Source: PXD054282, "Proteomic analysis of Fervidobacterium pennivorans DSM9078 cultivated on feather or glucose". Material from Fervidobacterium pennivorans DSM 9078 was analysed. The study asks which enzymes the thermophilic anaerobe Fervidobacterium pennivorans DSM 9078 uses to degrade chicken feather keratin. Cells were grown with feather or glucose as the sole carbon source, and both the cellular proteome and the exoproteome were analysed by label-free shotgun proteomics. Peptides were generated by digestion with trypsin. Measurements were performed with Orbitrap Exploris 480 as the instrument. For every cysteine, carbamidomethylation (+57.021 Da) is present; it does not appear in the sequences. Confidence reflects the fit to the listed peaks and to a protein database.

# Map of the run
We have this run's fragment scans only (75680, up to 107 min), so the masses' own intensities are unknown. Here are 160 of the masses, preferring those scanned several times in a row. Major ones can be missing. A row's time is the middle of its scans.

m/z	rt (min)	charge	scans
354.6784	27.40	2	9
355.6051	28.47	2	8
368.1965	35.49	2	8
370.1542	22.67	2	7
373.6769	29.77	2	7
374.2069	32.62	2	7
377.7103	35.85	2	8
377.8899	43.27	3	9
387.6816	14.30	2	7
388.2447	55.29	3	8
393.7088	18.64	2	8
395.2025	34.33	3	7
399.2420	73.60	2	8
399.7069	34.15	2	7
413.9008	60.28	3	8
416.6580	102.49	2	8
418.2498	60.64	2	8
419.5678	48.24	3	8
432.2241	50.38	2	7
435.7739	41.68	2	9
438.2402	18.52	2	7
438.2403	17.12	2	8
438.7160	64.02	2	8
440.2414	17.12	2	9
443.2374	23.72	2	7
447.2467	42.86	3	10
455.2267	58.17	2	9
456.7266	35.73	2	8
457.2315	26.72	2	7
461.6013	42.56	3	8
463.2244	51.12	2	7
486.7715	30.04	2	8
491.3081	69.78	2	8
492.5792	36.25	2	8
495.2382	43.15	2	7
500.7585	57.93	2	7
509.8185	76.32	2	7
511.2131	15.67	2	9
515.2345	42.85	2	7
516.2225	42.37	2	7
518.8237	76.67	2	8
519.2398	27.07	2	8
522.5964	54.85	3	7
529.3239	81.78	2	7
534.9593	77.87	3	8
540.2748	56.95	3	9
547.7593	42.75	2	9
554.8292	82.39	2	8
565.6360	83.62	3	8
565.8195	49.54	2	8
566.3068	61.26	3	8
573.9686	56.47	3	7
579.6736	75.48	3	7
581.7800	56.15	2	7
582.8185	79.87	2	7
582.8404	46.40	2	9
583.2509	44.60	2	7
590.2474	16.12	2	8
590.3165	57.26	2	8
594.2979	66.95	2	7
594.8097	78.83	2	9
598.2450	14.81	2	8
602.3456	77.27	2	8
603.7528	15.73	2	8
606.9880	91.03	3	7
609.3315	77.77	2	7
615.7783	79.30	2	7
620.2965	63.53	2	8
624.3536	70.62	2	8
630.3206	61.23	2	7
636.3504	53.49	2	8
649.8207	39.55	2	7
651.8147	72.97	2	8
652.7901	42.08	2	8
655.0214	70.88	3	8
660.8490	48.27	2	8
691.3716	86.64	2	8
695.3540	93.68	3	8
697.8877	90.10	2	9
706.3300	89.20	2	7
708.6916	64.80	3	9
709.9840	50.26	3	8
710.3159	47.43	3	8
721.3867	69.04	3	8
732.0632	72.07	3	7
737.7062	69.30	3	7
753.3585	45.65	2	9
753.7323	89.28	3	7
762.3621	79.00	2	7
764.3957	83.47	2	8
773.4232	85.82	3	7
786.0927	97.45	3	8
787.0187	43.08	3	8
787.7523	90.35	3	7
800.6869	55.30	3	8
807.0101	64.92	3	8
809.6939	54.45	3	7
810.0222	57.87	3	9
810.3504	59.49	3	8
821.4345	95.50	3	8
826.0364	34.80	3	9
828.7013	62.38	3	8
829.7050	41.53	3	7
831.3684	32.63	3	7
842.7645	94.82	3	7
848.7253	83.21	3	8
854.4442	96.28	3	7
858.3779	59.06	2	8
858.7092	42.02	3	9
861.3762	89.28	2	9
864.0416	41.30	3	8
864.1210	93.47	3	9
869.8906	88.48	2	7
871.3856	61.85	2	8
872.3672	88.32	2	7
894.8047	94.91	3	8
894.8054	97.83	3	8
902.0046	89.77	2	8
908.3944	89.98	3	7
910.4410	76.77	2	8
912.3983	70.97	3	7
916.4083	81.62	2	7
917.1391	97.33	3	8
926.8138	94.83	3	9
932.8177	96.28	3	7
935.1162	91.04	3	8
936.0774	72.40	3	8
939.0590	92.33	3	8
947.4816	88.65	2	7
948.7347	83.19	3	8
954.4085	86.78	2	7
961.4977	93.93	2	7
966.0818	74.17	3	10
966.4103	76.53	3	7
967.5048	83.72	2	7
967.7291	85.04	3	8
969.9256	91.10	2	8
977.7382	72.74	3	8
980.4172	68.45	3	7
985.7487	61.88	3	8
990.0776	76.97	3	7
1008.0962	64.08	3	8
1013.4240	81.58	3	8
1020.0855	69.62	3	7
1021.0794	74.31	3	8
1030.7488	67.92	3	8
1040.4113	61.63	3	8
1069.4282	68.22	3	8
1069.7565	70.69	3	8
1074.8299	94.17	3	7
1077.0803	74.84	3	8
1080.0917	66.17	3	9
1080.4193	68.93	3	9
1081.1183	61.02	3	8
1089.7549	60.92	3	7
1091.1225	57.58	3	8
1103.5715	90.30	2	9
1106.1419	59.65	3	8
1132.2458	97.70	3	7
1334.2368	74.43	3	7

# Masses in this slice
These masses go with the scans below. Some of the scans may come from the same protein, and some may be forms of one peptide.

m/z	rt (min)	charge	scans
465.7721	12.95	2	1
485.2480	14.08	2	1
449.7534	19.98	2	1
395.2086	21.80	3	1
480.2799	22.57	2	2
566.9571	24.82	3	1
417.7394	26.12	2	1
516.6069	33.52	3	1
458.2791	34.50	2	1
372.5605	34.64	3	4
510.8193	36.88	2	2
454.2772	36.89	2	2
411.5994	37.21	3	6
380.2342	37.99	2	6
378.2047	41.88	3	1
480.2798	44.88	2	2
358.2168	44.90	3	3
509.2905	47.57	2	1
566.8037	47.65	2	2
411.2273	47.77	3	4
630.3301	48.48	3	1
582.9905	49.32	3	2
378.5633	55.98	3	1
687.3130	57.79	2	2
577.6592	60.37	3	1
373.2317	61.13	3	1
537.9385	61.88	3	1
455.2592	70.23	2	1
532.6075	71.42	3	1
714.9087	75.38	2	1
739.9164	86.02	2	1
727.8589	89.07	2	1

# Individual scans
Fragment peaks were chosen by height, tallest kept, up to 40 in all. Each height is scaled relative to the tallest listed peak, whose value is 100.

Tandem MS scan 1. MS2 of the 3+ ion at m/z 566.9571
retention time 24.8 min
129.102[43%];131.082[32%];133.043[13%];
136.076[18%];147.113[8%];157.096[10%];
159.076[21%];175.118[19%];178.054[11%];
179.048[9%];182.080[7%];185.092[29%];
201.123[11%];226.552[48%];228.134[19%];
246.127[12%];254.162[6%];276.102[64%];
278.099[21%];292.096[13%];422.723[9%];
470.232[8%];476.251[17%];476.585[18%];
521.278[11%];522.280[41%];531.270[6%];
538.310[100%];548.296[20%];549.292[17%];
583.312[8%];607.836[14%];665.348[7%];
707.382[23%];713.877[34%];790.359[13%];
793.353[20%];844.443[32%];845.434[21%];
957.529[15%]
Candidate: SANPDEKIHGTGFVAR
Match confidence: 0.99
Source protein: Cellobiose phosphorylase (Ferpe_0439, H9UAN6)
Peak identities: a2 (131.08) | b2 (159.08) | y1 (175.12) | y8++ (422.72) | y13+++ (476.25) | y13+++ isotope (476.59) | int(PDEKI) (583.31) | y11++ (607.84) | y12++ (665.35) | y7 (707.38) | y13++ (713.88) | y8 (844.44) | y9 (957.53)

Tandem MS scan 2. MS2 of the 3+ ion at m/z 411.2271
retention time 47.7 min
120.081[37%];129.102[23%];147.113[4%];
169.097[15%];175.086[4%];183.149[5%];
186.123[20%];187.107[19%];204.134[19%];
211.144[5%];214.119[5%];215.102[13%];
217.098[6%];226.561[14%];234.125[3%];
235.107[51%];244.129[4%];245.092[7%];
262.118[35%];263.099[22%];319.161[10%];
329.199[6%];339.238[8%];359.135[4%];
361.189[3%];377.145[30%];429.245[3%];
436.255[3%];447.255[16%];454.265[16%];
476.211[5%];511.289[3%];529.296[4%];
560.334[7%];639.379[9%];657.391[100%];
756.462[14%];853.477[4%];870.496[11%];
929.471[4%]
Candidate: VDFNVPLKDGK
Match confidence: 0.99
Source protein: Phosphoglycerate kinase (pgk, H9UA74)
Peak identities: imm(F) (120.08) | y1-H2O (129.10) | y1 (147.11) | int(PL-CO) (183.15) | y2-H2O (186.12) | a2 (187.11) | y2 (204.13) | int(PL) (211.14) | int(NV) (214.12) | b2 (215.10) | int(FN-CO) (234.13) | int(DF-CO) (235.11) | int(KD) (244.13) | int(FN) (262.12) | int(DF) (263.10) | y3 (319.16) | y6++ (329.20) | int(PLK) (339.24) | int(FNV) (361.19) | int(DFN) (377.15) | y4-H2O (429.25) | y4 (447.26) | int(PLKD) (454.27) | b4 (476.21) | int(PLKDG) (511.29) | y5 (560.33) | y6-H2O (639.38) | y6 (657.39) | y7 (756.46) | y8-NH3 (853.48) | y8 (870.50)

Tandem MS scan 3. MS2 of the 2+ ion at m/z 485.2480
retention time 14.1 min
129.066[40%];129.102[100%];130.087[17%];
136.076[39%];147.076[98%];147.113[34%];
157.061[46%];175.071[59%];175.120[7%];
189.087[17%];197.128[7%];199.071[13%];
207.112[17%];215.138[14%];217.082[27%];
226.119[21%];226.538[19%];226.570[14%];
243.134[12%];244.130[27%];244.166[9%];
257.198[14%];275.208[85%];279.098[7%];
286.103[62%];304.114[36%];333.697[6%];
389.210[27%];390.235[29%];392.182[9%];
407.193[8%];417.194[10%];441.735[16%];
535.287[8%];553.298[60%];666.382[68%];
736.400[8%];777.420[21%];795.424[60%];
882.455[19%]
Candidate: SSELYDKK
Match confidence: 0.99
Source protein: Cellobiose phosphorylase (Ferpe_0439, H9UAN6)
Peak identities: y1-H2O (129.10) | y1-NH3 (130.09) | imm(Y) (136.08) | a2 (147.08) | y1 (147.11) | b2-H2O (157.06) | b2 (175.07) | int(SE-CO) (189.09) | int(SE-H2O) (199.07) | int(EL-CO) (215.14) | int(SE) (217.08) | int(EL) (243.13) | int(DK) (244.13) | y2-H2O (257.20) | y2 (275.21) | int(YD) (279.10) | b3-H2O (286.10) | b3 (304.11) | y5++ (333.70) | y6-H2O++ (389.21) | y3 (390.24) | int(LYD) (392.18) | int(YDK) (407.19) | b4 (417.19) | y7++ (441.74) | y4-H2O (535.29) | y4 (553.30) | y5 (666.38) | y6-H2O (777.42) | y6 (795.42) | y7 (882.46)

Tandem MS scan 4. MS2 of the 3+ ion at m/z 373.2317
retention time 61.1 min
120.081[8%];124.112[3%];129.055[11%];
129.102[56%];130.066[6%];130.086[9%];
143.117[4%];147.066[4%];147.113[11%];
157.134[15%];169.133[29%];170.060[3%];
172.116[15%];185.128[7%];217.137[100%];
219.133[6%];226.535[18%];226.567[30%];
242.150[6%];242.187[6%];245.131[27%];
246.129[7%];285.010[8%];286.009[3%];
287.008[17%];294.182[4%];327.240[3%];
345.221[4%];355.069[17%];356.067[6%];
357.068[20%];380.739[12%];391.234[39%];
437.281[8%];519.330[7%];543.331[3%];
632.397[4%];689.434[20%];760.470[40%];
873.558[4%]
Candidate: IMLAGLKPFK
Match confidence: 0.99
Source protein: Cellobiose phosphorylase (Ferpe_0439, H9UAN6)
Peak identities: imm(F) (120.08) | y1-H2O (129.10) | y1-NH3 (130.09) | y1 (147.11) | int(LA-CO) (157.13) | int(LA) (185.13) | a2 (217.14) | int(LAG) (242.15) | int(LK) (242.19) | b2 (245.13) | y2 (294.18) | y6++ (345.22) | y7++ (380.74) | y3 (391.23) | y8++ (437.28) | y4 (519.33) | y6 (689.43) | y7 (760.47) | y8 (873.56)

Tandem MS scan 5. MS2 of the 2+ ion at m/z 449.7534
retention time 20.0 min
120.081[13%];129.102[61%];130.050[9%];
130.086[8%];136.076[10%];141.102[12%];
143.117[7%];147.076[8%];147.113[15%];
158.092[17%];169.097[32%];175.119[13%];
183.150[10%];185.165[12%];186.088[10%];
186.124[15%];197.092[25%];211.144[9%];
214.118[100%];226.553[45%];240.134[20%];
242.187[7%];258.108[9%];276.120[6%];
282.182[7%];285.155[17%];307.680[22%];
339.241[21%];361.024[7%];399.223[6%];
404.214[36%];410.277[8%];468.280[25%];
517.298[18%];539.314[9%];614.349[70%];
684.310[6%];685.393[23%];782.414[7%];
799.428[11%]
Candidate: VNAPLKEQ
Match confidence: 0.99
Source protein: Cellobiose phosphorylase (Ferpe_0439, H9UAN6)
Peak identities: y1-NH3 (130.05) | int(AP-CO) (141.10) | y1 (147.08) | int(NA-CO) (158.09) | int(AP) (169.10) | int(PL-CO) (183.15) | int(NA) (186.09) | a2 (186.12) | b2-NH3 (197.09) | int(PL) (211.14) | b2 (214.12) | int(LK) (242.19) | y2-H2O (258.11) | y2 (276.12) | int(APL) (282.18) | b3 (285.16) | y5++ (307.68) | int(PLK) (339.24) | y3 (404.21) | int(APLK) (410.28) | int(PLKE) (468.28) | y4 (517.30) | y5 (614.35) | y6 (685.39) | y7-NH3 (782.41) | y7 (799.43)

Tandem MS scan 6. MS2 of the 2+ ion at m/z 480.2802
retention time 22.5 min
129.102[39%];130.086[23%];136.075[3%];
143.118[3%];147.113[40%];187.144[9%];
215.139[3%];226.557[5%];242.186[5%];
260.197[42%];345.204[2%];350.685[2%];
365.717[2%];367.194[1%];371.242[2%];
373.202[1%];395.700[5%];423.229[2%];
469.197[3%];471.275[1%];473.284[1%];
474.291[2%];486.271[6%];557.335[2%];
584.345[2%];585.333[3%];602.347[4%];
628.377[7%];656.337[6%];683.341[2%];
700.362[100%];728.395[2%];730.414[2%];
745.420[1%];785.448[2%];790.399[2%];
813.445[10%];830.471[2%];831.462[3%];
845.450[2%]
Candidate: TIRDVDLK
Match confidence: 0.99
Source protein: Phosphoglycerate kinase (pgk, H9UA74)
Peak identities: y1-H2O (129.10) | y1-NH3 (130.09) | y1 (147.11) | a2 (187.14) | b2 (215.14) | y2-H2O (242.19) | y2 (260.20) | b6++ (350.69) | b3 (371.24) | prec-H2O++ (471.28) | y4 (474.29) | b4 (486.27) | b5 (585.33) | b6-NH3 (683.34) | b6 (700.36) | y6-NH3 (728.40) | y6 (745.42) | a7 (785.45) | b7 (813.45)

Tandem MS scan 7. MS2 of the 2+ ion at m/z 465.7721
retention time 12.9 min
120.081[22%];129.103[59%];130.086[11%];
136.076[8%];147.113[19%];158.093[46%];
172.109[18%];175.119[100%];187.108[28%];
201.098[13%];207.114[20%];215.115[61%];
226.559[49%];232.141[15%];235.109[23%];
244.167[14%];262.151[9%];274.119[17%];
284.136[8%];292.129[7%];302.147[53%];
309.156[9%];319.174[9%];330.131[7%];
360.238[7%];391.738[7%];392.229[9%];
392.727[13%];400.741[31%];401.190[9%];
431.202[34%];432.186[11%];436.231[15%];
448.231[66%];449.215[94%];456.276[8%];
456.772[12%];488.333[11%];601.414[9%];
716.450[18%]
Candidate: DVDLKGKR
Match confidence: 0.98
Source protein: Phosphoglycerate kinase (pgk, H9UA74)
Peak identities: y1-NH3 (158.09) | y1 (175.12) | a2 (187.11) | b3 (330.13) | y3 (360.24) | prec-H2O++ (456.77) | y4 (488.33) | y5 (601.41) | y6 (716.45)

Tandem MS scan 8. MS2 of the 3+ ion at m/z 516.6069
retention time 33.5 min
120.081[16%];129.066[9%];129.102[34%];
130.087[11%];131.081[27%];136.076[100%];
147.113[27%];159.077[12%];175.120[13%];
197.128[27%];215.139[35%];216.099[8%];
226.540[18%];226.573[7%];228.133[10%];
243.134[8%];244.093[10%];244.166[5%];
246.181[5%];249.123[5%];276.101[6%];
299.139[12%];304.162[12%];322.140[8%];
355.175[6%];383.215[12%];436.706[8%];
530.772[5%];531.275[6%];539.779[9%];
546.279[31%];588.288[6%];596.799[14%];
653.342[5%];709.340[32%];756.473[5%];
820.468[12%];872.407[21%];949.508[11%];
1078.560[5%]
Candidate: EIINEEGNQKFVK
Match confidence: 0.99
Source protein: Cellobiose phosphorylase (Ferpe_0439, H9UAN6)
Peak identities: imm(F) (120.08) | y1-H2O (129.10) | y1-NH3 (130.09) | y1 (147.11) | y3++ (197.13) | a2 (215.14) | b2 (243.13) | y2 (246.18) | y9-H2O++ (530.77) | y9-H2O++ isotope (531.28) | y9++ (539.78) | y10-NH3++ (588.29) | y10++ (596.80) | y11++ (653.34) | y7 (820.47) | y8 (949.51) | y9 (1078.56)

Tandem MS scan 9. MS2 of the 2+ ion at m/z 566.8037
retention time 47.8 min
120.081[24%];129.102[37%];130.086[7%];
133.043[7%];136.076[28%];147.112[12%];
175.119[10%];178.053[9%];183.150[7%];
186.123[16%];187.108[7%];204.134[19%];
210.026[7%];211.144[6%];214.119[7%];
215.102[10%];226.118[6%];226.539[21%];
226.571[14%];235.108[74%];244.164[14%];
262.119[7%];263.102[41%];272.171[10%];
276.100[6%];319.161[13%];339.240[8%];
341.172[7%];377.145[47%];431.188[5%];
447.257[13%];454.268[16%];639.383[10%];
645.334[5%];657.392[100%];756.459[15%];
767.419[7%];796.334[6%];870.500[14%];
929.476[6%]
Against scan 2, this peptide measures about 99.07 Da lighter. The peaks in common include that scan's y1, y2, y3, y4, y6, y7 and y8. Moved by the same mass: that scan's b4 to 377.15 (b3 here).
Candidate: DFNVPLKDGK
Match confidence: 0.99
Source protein: Phosphoglycerate kinase (pgk, H9UA74)
Peak identities: imm(F) (120.08) | y1-H2O (129.10) | y1-NH3 (130.09) | y1 (147.11) | int(PL-CO) (183.15) | y2-H2O (186.12) | y2-NH3 (187.11) | y2 (204.13) | int(PL) (211.14) | int(NV) (214.12) | a2 (235.11) | int(FN) (262.12) | b2 (263.10) | y3 (319.16) | int(PLK) (339.24) | b3 (377.15) | y4 (447.26) | int(PLKD) (454.27) | y6-H2O (639.38) | y6 (657.39) | y7 (756.46) | y8 (870.50) | b8 (929.48)

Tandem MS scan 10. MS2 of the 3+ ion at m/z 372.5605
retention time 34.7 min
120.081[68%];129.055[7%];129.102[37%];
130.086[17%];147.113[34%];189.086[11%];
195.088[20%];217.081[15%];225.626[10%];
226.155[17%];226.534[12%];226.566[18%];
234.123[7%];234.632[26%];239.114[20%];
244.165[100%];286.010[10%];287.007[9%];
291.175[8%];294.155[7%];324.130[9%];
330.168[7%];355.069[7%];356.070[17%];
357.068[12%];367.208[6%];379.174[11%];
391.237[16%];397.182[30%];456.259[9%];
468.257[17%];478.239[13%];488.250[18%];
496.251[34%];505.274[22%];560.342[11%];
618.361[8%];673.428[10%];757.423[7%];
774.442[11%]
Candidate: LSELLGKEVK
Match confidence: 0.90
Source protein: Phosphoglycerate kinase (pgk, H9UA74)
Peak identities: y1-H2O (129.10) | y1-NH3 (130.09) | y1 (147.11) | b3 (330.17) | y5 (560.34) | y6 (673.43)
Probable second peptide in the scan: TTHGVINFPK (3+), giving y2 (244.17) | y3 (391.24) | b4 (397.18) | b5 (496.25) | y4 (505.27) | y5 (618.36)

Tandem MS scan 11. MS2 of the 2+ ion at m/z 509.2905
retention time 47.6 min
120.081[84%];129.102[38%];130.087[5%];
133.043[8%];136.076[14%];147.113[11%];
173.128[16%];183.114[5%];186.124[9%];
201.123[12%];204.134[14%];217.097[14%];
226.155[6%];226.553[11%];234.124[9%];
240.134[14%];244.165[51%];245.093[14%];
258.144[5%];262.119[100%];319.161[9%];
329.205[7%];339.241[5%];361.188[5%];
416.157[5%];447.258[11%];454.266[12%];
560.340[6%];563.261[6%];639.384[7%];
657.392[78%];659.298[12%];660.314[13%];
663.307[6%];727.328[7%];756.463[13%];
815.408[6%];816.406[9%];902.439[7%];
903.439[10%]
Compared with scan 9, this peptide measures about 115.03 Da lighter. Recurring here: that scan's y1, y2, y3, y4, y6 and y7. Shifted by that mass: that scan's b3 to 262.12 (b2 here).
Candidate: FNVPLKDGK
Match confidence: 0.99
Source protein: Phosphoglycerate kinase (pgk, H9UA74)
Peak identities: imm(F) (120.08) | y1-H2O (129.10) | y1-NH3 (130.09) | y1 (147.11) | y2-H2O (186.12) | y2 (204.13) | a2 (234.12) | b2-NH3 (245.09) | b2 (262.12) | y3 (319.16) | int(PLK) (339.24) | b3 (361.19) | y4 (447.26) | int(PLKD) (454.27) | y5 (560.34) | y6-H2O (639.38) | y6 (657.39) | y7 (756.46)

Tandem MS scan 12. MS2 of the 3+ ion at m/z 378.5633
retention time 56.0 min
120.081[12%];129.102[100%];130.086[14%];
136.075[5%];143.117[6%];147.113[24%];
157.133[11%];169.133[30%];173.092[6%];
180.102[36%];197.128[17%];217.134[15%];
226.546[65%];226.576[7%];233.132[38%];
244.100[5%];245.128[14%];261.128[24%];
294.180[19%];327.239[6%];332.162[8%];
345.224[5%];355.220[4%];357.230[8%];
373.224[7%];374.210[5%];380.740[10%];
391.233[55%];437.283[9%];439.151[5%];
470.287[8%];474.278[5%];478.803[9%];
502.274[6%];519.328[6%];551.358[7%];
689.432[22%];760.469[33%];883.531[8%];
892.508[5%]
Against scan 4, this peptide measures about 15.99 Da heavier. Recurring here: scan 4's y2, y3, y4, y6, y6++, y7, y7++ and y8++. Shifted by that mass: that scan's b2 to 261.13.
Candidate: IM[+15.9949]LAGLKPFK
Match confidence: 0.99
Source protein: Cellobiose phosphorylase (Ferpe_0439, H9UAN6)
Peak identities: imm(F) (120.08) | y1-H2O (129.10) | y1-NH3 (130.09) | y1 (147.11) | b2-CH4SO (197.13) | int(PF-CO) (217.13) | a2 (233.13) | int(PF) (245.13) | b2 (261.13) | y2 (294.18) | int(M[+15.9949]LA) (332.16) | y6++ (345.22) | prec-CH4SO+++ (357.23) | y3-H2O (373.22) | b3 (374.21) | y7++ (380.74) | y3 (391.23) | y8++ (437.28) | b5 (502.27) | y4 (519.33) | b6-CH4SO (551.36) | y6 (689.43) | y7 (760.47)

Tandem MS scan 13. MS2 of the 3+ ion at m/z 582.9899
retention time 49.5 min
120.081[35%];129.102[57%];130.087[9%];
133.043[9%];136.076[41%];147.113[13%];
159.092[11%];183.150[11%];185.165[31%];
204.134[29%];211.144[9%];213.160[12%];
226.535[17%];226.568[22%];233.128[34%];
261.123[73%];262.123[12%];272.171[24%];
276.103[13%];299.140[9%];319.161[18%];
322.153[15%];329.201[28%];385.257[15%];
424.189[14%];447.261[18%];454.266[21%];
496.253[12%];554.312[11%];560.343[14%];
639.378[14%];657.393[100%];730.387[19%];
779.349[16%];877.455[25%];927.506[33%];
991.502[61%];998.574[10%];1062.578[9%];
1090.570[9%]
Against scan 2, the neutral mass is about 515.29 Da heavier. The peaks in common include that scan's y1, y2, y3, y4, y5, y6 and y6++. Moved by the same mass: scan 2's b2 to 730.39 (b6 here), b4 to 991.50 (b8 here).
Candidate: VIM[+15.9949]RVDFNVPLKDGK
Match confidence: 0.99
Source protein: Phosphoglycerate kinase (pgk, H9UA74)
Peak identities: imm(F) (120.08) | y1-H2O (129.10) | y1-NH3 (130.09) | y1 (147.11) | int(PL-CO) (183.15) | a2 (185.17) | y2 (204.13) | int(PL) (211.14) | b2 (213.16) | y3 (319.16) | y6++ (329.20) | y4 (447.26) | int(PLKD) (454.27) | b8++ (496.25) | y5 (560.34) | y6-H2O (639.38) | y6 (657.39) | b6 (730.39) | b7 (877.46) | b8-CH4SO (927.51) | b8 (991.50) | a9 (1062.58) | b9 (1090.57)

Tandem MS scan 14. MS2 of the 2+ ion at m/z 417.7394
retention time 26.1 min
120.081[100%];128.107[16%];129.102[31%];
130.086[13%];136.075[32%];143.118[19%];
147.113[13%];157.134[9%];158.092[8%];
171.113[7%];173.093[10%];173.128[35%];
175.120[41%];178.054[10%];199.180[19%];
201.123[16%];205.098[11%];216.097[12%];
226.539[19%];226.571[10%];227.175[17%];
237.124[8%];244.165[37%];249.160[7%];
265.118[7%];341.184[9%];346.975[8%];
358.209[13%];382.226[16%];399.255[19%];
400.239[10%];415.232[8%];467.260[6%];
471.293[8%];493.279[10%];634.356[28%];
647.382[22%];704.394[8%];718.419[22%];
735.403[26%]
Candidate: VTYLNPK
Match confidence: 0.99
Source protein: Cellobiose phosphorylase (Ferpe_0439, H9UAN6)
Peak identities: y1-H2O (129.10) | y1-NH3 (130.09) | imm(Y) (136.08) | y1 (147.11) | a2 (173.13) | b2 (201.12) | y2 (244.17) | y3-NH3 (341.18) | y3 (358.21) | y4 (471.29) | y5 (634.36) | y6 (735.40)

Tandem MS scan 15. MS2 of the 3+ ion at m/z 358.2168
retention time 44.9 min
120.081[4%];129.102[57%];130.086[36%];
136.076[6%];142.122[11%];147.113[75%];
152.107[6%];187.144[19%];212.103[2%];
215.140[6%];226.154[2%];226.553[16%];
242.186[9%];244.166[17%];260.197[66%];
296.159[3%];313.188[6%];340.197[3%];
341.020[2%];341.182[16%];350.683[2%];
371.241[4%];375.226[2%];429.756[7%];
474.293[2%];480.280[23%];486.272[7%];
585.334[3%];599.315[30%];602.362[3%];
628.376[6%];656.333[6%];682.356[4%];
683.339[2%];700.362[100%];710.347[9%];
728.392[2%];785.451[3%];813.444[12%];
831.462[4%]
Against scan 6, this peptide measures about 113.08 Da heavier. The peaks in common include that scan's y1, y2 and y4. Shifted by that mass: scan 6's b6 to 813.44 (b7 here).
Candidate: LTIRDVDLK
Match confidence: 0.99
Source protein: Phosphoglycerate kinase (pgk, H9UA74)
Peak identities: y1-H2O (129.10) | y1-NH3 (130.09) | y1 (147.11) | a2 (187.14) | b2 (215.14) | y2-H2O (242.19) | y2 (260.20) | int(TIR) (371.24) | y3 (375.23) | y7++ (429.76) | y4 (474.29) | y8++ (480.28) | y6-NH3 (728.39) | a7 (785.45) | b7 (813.44)

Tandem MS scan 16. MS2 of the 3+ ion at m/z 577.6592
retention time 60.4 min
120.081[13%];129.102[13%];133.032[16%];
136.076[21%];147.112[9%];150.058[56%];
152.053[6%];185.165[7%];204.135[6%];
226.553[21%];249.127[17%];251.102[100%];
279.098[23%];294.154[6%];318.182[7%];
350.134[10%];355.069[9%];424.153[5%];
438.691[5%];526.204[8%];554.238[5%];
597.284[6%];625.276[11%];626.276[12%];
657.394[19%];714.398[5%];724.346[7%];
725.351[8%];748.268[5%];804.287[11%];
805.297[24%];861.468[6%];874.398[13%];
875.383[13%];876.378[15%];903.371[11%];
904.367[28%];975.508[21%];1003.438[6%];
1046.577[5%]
Compared with scan 13, the neutral mass is about 15.99 Da lighter. Recurring here: that scan's y1, y2 and y6. Shifted by that mass: scan 13's b6 to 714.40, b7 to 861.47, b8 to 975.51.
Candidate: VIMRVDFNVPLKDGK
Match confidence: 0.90
Source protein: Phosphoglycerate kinase (pgk, H9UA74)
Peak identities: imm(F) (120.08) | y1-H2O (129.10) | y1 (147.11) | a2 (185.17) | y2 (204.14) | y6 (657.39) | b6 (714.40) | b7 (861.47) | b8 (975.51)

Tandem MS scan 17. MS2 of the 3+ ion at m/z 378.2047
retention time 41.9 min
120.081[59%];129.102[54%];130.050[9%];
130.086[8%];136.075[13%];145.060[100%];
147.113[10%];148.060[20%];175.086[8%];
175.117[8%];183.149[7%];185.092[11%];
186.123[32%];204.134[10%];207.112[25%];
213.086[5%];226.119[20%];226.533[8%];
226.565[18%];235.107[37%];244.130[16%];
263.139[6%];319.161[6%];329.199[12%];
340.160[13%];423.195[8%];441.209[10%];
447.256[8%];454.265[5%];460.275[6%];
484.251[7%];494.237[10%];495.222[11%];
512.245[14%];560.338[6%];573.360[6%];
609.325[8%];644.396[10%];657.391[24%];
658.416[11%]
The same neutral mass as scan 9, at another charge, but 6 min earlier. The peaks in common include scan 9's y1, y2, y3, y4 and y6.
Candidate: DFNVPLKDGK
Match confidence: 0.99
Source protein: Phosphoglycerate kinase (pgk, H9UA74)
Peak identities: imm(F) (120.08) | y1-H2O (129.10) | y1-NH3 (130.09) | y1 (147.11) | y2-H2O (186.12) | y2 (204.13) | a2 (235.11) | y3 (319.16) | y6++ (329.20) | y4 (447.26) | int(PLKD) (454.27) | y5 (560.34) | y6 (657.39)

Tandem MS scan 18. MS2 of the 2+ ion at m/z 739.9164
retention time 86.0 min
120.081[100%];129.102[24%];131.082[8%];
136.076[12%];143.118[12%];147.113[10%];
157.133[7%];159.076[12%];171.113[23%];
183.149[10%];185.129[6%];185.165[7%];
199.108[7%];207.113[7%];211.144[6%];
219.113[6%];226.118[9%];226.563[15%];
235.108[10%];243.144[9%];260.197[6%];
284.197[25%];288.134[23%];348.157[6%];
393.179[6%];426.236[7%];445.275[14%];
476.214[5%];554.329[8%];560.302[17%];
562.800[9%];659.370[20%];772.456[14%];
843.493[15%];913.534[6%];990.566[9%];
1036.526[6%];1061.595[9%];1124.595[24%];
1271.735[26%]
Candidate: GILAPSYQFILEK
Match confidence: 0.90
Source protein: Diguanylate cyclase (GGDEF) domain-containing protein (Ferpe_1773, H9UE83)
Peak identities: imm(F) (120.08) | y1-H2O (129.10) | imm(Y) (136.08) | a2 (143.12) | y1 (147.11) | b2 (171.11) | b3 (284.20) | int(PSY) (348.16) | int(PSYQ) (476.21) | y9++ (562.80) | y9 (1124.60)

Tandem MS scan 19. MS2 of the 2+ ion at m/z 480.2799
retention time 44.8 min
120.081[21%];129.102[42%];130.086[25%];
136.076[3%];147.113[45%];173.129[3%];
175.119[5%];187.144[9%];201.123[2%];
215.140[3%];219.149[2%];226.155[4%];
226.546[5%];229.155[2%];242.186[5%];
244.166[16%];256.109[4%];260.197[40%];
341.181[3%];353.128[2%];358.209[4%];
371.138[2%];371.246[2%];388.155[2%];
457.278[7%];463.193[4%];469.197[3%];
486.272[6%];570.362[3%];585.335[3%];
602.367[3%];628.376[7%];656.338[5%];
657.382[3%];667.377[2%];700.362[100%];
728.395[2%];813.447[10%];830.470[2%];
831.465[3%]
Same precursor as scan 6, but 22 min later. The peaks in common include that scan's b2, b4, b5, b6, b7, y1 and y2.
Candidate: TIRDVDLK
Match confidence: 0.99
Source protein: Phosphoglycerate kinase (pgk, H9UA74)
Peak identities: y1-H2O (129.10) | y1-NH3 (130.09) | y1 (147.11) | a2 (187.14) | b2 (215.14) | y2-H2O (242.19) | y2 (260.20) | b4 (486.27) | b5 (585.34) | b6 (700.36) | y6-NH3 (728.40) | b7 (813.45)

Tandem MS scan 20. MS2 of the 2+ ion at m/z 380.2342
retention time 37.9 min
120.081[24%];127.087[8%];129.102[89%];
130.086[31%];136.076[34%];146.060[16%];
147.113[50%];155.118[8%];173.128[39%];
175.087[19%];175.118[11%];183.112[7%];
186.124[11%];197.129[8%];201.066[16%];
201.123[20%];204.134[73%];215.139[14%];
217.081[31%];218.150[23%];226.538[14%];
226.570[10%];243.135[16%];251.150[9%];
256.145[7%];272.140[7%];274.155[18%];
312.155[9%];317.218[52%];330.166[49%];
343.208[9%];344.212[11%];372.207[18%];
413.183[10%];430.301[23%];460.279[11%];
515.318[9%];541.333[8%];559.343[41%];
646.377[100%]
Relative to scan 10, the neutral mass is about 356.21 Da lighter. The peaks in common include scan 10's b3 and y1. Moved by the same mass: that scan's y5 to 204.13 (y2 here), y6 to 317.22 (y3 here).
Candidate: LSELLGK
Match confidence: 0.99
Source protein: Phosphoglycerate kinase (pgk, H9UA74)
Peak identities: y1-H2O (129.10) | y1-NH3 (130.09) | y1 (147.11) | a2 (173.13) | b2-H2O (183.11) | y2-H2O (186.12) | b2 (201.12) | y2 (204.13) | int(EL-CO) (215.14) | int(SE) (217.08) | int(EL) (243.14) | b3-H2O (312.16) | y3 (317.22) | b3 (330.17) | y4 (430.30) | y5-H2O (541.33) | y5 (559.34) | y6 (646.38)

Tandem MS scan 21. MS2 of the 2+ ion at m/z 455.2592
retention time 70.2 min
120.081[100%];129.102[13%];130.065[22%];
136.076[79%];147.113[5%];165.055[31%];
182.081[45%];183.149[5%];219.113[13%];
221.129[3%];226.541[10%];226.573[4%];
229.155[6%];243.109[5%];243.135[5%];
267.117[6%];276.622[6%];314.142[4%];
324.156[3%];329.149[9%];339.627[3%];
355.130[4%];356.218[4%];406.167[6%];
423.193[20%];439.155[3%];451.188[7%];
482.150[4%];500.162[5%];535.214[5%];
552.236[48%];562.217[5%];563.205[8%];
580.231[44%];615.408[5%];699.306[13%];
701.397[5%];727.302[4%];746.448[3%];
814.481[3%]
Candidate: YMLELIK
Match confidence: 0.95
Source protein: Cellobiose phosphorylase (Ferpe_0439, H9UAN6)
Peak identities: y1-H2O (129.10) | imm(Y) (136.08) | y1 (147.11) | a2 (267.12) | y5 (615.41) | y6 (746.45)

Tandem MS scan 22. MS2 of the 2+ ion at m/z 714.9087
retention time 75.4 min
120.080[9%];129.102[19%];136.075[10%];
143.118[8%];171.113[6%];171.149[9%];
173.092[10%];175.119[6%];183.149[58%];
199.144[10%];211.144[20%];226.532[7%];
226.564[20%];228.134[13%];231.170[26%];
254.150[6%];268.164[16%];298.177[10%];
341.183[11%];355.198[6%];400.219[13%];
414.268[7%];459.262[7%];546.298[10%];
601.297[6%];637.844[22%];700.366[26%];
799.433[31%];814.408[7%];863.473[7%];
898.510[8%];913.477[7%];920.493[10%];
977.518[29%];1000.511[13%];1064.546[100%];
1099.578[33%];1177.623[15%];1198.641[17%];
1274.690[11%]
Candidate: ATLNPDKPYVVVL
Match confidence: 0.85
Not ruled out: anything else, probability 0.15
Source protein: Phosphoglycerate kinase (pgk, H9UA74)
Peak identities: imm(Y) (136.08) | b2 (173.09) | y2 (231.17) | b3-H2O (268.16) | int(PDK) (341.18) | b4 (400.22) | int(PYVV) (459.26) | int(PDKPY) (601.30) | int(PDKPYV) (700.37) | b9 (1000.51) | b10 (1099.58) | b11 (1198.64)

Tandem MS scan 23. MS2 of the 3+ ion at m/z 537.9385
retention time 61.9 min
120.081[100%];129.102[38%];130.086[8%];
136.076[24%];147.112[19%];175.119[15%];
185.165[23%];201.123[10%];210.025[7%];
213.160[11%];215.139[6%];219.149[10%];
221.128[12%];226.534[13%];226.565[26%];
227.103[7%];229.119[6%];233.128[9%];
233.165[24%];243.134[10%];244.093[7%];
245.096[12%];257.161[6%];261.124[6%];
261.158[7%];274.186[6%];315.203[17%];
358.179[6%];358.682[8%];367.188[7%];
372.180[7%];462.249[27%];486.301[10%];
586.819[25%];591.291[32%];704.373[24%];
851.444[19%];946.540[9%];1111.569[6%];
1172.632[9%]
Candidate: QKPM[+15.9949]PYFLEGMVR
Match confidence: 0.99
Source protein: Cellobiose phosphorylase (Ferpe_0439, H9UAN6)
Peak identities: b2-H2O++ (120.08) | imm(Y) (136.08) | y1 (175.12) | int(LE-CO) (215.14) | int(PY-CO) (233.13) | int(FL-CO) (233.17) | int(LE) (243.13) | int(PM[+15.9949]) (245.10) | b2 (257.16) | int(PY) (261.12) | int(FL) (261.16) | y2 (274.19) | b6-H2O++ (372.18) | y4 (462.25) | y5 (591.29) | y6 (704.37) | y7 (851.44) | y9 (1111.57)

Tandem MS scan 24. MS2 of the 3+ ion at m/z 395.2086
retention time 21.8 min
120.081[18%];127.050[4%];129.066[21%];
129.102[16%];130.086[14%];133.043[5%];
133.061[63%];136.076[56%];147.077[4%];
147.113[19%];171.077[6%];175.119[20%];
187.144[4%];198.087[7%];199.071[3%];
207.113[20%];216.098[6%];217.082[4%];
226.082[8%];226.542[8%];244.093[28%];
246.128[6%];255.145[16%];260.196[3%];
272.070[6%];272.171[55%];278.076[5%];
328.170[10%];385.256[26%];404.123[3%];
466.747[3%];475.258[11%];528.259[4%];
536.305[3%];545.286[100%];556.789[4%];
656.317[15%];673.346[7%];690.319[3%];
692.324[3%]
Candidate: AYGNNKEFIK
Match confidence: 0.99
Source protein: Cellobiose phosphorylase (Ferpe_0439, H9UAN6)
Peak identities: imm(F) (120.08) | y1-H2O (129.10) | y1-NH3 (130.09) | imm(Y) (136.08) | y1 (147.11) | a2 (207.11) | y2 (260.20) | y8-NH3++ (466.75) | y8++ (475.26) | y4 (536.31) | y9++ (556.79)

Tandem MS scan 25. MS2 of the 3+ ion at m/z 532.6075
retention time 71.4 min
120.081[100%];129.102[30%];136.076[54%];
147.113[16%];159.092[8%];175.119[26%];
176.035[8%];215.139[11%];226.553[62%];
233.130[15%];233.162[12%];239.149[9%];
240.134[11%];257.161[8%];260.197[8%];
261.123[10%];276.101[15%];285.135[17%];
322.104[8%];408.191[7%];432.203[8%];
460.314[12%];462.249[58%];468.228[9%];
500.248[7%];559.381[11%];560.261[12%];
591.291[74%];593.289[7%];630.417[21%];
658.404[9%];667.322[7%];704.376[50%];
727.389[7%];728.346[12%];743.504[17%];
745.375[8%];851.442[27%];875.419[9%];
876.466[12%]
Against scan 23, this peptide measures about 15.99 Da lighter. The peaks in common include scan 23's b2, y1, y4, y5, y6 and y7.
Candidate: QKPMPYFLEGMVR
Match confidence: 0.99
Source protein: Cellobiose phosphorylase (Ferpe_0439, H9UAN6)
Peak identities: b2-H2O++ (120.08) | imm(Y) (136.08) | y1 (175.12) | int(PY-CO) (233.13) | b2-H2O (239.15) | b2-NH3 (240.13) | b2 (257.16) | int(PY) (261.12) | int(PYF) (408.19) | y4 (462.25) | b4-NH3 (468.23) | y5 (591.29) | y6 (704.38) | b6-NH3 (728.35) | b6 (745.38) | y7 (851.44) | b7-NH3 (875.42)

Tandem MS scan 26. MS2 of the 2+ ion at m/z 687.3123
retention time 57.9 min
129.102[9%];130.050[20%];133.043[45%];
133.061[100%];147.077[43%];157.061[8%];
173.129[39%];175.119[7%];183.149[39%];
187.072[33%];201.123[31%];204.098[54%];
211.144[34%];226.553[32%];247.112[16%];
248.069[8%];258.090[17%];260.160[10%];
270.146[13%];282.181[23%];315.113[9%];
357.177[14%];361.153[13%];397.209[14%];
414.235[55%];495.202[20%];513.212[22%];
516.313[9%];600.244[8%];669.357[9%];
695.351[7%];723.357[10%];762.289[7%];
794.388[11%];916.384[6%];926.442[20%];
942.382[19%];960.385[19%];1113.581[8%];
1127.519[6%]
Candidate: ADVAMYYAKNNN
Match confidence: 0.70
Not ruled out: anything else, probability 0.30
Source protein: Diguanylate cyclase (GGDEF) domain-containing protein (Ferpe_1773, H9UE83), if the peptide is right
Peak identities: y1 (133.06) | b2 (187.07) | b4 (357.18) | b10 (1127.52)

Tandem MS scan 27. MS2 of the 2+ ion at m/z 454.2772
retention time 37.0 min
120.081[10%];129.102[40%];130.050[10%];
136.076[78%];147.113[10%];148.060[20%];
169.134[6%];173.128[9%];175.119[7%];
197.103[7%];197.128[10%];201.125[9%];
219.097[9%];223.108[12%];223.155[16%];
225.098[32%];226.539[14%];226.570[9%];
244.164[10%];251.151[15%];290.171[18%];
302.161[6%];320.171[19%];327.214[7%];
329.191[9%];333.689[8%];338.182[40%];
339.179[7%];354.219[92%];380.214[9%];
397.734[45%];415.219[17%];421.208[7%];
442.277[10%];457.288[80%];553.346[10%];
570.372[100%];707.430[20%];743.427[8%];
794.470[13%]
Candidate: LSHLGRPK
Match confidence: 0.99
Source protein: Phosphoglycerate kinase (pgk, H9UA74)
Peak identities: y1-H2O (129.10) | y1 (147.11) | a2 (173.13) | int(SH-CO) (197.10) | b2 (201.13) | int(HL-CO) (223.16) | int(SH) (225.10) | y2 (244.16) | int(HL) (251.15) | b3-H2O (320.17) | int(LGR) (327.21) | b3 (338.18) | y6++ (354.22) | y7++ (397.73) | y4 (457.29) | y5-NH3 (553.35) | y5 (570.37) | y6 (707.43) | b7-H2O (743.43)

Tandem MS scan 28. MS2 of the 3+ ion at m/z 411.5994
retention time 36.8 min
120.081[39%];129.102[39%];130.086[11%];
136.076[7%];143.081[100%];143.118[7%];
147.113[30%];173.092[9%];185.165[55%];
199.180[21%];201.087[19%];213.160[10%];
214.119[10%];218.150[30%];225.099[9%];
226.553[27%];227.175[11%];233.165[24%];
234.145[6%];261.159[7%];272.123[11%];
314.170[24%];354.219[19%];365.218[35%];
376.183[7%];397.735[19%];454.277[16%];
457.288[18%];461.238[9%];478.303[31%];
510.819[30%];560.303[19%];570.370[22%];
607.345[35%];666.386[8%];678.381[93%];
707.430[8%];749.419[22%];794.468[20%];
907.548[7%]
Relative to scan 27, the neutral mass is about 325.24 Da heavier. Recurring here: scan 27's y1, y4, y5, y6, y6++ and y7++.
Candidate: VILLSHLGRPK
Match confidence: 0.99
Source protein: Phosphoglycerate kinase (pgk, H9UA74)
Peak identities: y1-H2O (129.10) | y1-NH3 (130.09) | y1 (147.11) | a2 (185.17) | b2 (213.16) | y6++ (354.22) | y7++ (397.74) | y8++ (454.28) | y4 (457.29) | y9++ (510.82) | y5 (570.37) | y6 (707.43) | y7 (794.47) | y8 (907.55)
Probable second peptide in the scan: AAAELFAK (2+), giving b2 (143.08) | b3 (214.12) | y2 (218.15) | y3 (365.22) | y4 (478.30) | y5 (607.35) | y6 (678.38) | y7 (749.42)

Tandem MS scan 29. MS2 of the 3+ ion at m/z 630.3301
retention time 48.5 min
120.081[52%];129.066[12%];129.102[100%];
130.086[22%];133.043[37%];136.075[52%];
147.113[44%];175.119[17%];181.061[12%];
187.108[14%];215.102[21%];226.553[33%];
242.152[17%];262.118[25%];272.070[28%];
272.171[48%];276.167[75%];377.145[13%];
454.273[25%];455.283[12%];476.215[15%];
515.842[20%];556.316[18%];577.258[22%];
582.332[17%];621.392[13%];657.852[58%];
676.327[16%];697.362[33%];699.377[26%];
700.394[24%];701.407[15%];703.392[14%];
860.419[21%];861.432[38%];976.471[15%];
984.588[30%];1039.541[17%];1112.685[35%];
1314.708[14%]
Against scan 2, the neutral mass is about 657.31 Da heavier. Shared peaks include scan 2's b2 and b4. Shifted by that mass, divided by the ion's charge: that scan's y3 to 976.47 (y9 here), y6 to 1314.71 (y12 here), y6++ to 657.85 (y12++ here).
Candidate: VDFNVPLKDGKVADDTR
Match confidence: 0.99
Source protein: Phosphoglycerate kinase (pgk, H9UA74)
Peak identities: imm(F) (120.08) | y1 (175.12) | a2 (187.11) | b2 (215.10) | y2 (276.17) | int(DFN) (377.15) | b4 (476.22) | y5 (577.26) | y12++ (657.85) | y6 (676.33) | y9 (976.47) | y12 (1314.71)

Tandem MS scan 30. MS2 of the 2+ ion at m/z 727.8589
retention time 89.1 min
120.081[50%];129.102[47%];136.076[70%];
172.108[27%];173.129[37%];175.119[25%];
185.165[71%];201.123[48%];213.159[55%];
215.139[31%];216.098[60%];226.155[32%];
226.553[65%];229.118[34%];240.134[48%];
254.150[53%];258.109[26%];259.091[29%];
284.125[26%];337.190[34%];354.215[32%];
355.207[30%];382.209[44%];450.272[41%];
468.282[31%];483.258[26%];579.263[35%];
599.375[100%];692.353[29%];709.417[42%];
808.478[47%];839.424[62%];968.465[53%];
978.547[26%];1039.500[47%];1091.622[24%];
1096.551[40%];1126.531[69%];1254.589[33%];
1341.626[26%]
Candidate: LSGASAEFLSMWR
Match confidence: 0.99
Source protein: Cellobiose phosphorylase (Ferpe_0439, H9UAN6)
Peak identities: imm(F) (120.08) | a2 (173.13) | y1 (175.12) | b2 (201.12) | int(SGA) (216.10) | b3-H2O (240.13) | y4 (579.26) | y5 (692.35) | y6 (839.42) | y7 (968.47) | y8 (1039.50) | y9 (1126.53) | y11 (1254.59) | y12 (1341.63)

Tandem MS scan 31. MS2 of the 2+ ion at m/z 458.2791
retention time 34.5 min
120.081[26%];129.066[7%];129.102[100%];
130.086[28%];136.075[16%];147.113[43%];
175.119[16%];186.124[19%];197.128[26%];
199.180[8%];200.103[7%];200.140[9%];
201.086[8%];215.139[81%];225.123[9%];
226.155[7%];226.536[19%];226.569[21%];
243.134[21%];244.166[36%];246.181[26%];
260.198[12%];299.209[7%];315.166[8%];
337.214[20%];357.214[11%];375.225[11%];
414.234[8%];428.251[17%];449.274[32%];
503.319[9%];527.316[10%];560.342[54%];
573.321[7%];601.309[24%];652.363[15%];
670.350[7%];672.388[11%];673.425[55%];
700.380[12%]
Relative to scan 10, this peptide measures about 200.12 Da lighter. Recurring here: scan 10's y1, y5 and y6.
Candidate: ELLGKEVK
Match confidence: 0.99
Source protein: Phosphoglycerate kinase (pgk, H9UA74)
Peak identities: y1-H2O (129.10) | y1-NH3 (130.09) | y1 (147.11) | int(GK) (186.12) | a2 (215.14) | b2-H2O (225.12) | b2 (243.13) | y2 (246.18) | int(LGK) (299.21) | int(GKE) (315.17) | y6++ (337.21) | y3-H2O (357.21) | y3 (375.23) | int(GKEV) (414.23) | int(LGKE) (428.25) | prec-H2O++ (449.27) | y4 (503.32) | y5 (560.34) | b6-H2O (652.36) | y6 (673.43)

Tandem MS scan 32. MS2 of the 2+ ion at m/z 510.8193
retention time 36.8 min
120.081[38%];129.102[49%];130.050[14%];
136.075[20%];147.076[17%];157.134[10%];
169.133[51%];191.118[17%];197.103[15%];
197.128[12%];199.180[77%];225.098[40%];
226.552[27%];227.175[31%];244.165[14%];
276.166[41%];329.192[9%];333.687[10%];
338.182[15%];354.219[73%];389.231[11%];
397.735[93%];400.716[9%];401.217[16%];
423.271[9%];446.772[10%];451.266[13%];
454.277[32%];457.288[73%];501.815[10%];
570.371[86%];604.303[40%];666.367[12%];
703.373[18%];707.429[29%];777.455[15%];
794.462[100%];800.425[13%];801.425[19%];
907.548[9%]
Against scan 27, the neutral mass is about 113.08 Da heavier. The peaks in common include scan 27's y2, y4, y5, y6, y6++ and y7++. Moved by the same mass: scan 27's b3 to 451.27 (b4 here).
Candidate: LLSHLGRPK
Match confidence: 0.99
Source protein: Phosphoglycerate kinase (pgk, H9UA74)
Peak identities: y1-H2O (129.10) | int(SH-CO) (197.10) | a2 (199.18) | int(SH) (225.10) | b2 (227.18) | y2 (244.17) | int(LSH) (338.18) | y6++ (354.22) | y7++ (397.74) | a4 (423.27) | b4 (451.27) | y8++ (454.28) | y4 (457.29) | prec-H2O++ (501.82) | y5 (570.37) | y6 (707.43) | y7 (794.46) | y8 (907.55)

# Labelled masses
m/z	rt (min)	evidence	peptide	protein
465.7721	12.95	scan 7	DVDLKGKR	pgk
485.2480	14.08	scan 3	SSELYDKK	Cellobiose phosphorylase (H9UAN6)
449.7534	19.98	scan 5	VNAPLKEQ	Cellobiose phosphorylase (H9UAN6)
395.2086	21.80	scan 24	AYGNNKEFIK	Cellobiose phosphorylase (H9UAN6)
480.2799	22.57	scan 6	TIRDVDLK	pgk
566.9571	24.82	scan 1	SANPDEKIHGTGFVAR	Cellobiose phosphorylase (H9UAN6)
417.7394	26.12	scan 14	VTYLNPK	Cellobiose phosphorylase (H9UAN6)
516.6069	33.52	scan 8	EIINEEGNQKFVK	Cellobiose phosphorylase (H9UAN6)
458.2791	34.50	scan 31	ELLGKEVK	pgk
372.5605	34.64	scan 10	LSELLGKEVK	pgk
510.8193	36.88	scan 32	LLSHLGRPK	pgk
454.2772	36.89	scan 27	LSHLGRPK	pgk
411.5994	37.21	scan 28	VILLSHLGRPK	pgk
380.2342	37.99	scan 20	LSELLGK	pgk
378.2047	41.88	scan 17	DFNVPLKDGK	pgk
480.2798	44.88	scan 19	TIRDVDLK	pgk
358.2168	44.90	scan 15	LTIRDVDLK	pgk
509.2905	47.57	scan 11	FNVPLKDGK	pgk
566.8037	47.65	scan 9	DFNVPLKDGK	pgk
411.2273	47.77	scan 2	VDFNVPLKDGK	pgk
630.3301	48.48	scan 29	VDFNVPLKDGKVADDTR	pgk
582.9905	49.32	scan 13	VIM[+15.9949]RVDFNVPLKDGK	pgk
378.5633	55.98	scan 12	IM[+15.9949]LAGLKPFK	Cellobiose phosphorylase (H9UAN6)
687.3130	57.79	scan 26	ADVAMYYAKNNN (uncertain)	Diguanylate cyclase (GGDEF) domain-containing protein (H9UE83), if the peptide is right
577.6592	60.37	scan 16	VIMRVDFNVPLKDGK	pgk
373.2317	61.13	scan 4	IMLAGLKPFK	Cellobiose phosphorylase (H9UAN6)
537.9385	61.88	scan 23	QKPM[+15.9949]PYFLEGMVR	Cellobiose phosphorylase (H9UAN6)
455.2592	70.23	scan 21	YMLELIK	Cellobiose phosphorylase (H9UAN6)
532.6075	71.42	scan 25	QKPMPYFLEGMVR	Cellobiose phosphorylase (H9UAN6)
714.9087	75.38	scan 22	ATLNPDKPYVVVL	pgk
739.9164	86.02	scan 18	GILAPSYQFILEK	Diguanylate cyclase (GGDEF) domain-containing protein (H9UE83)
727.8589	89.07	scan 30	LSGASAEFLSMWR	Cellobiose phosphorylase (H9UAN6)

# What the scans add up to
- Scans 1, 3, 4, 5, 8, 12, 14, 21, 23, 24, 25 and 30: 10 peptides of Cellobiose phosphorylase (Ferpe_0439, H9UAN6). These scans cover residues 798-810, 816-828, 832-841, 849-856, 862-869, 897-903, 941-979 and 1014-1020 of its 1074 residues.
- Scans 2, 6, 7, 9, 10, 11, 13, 15, 16, 17, 19, 20, 22, 27, 28, 29, 31 and 32: 15 peptides of Phosphoglycerate kinase (pgk, H9UA74). These scans cover residues 4-36, 54-64, 80-89 and 181-193 of its 399 residues.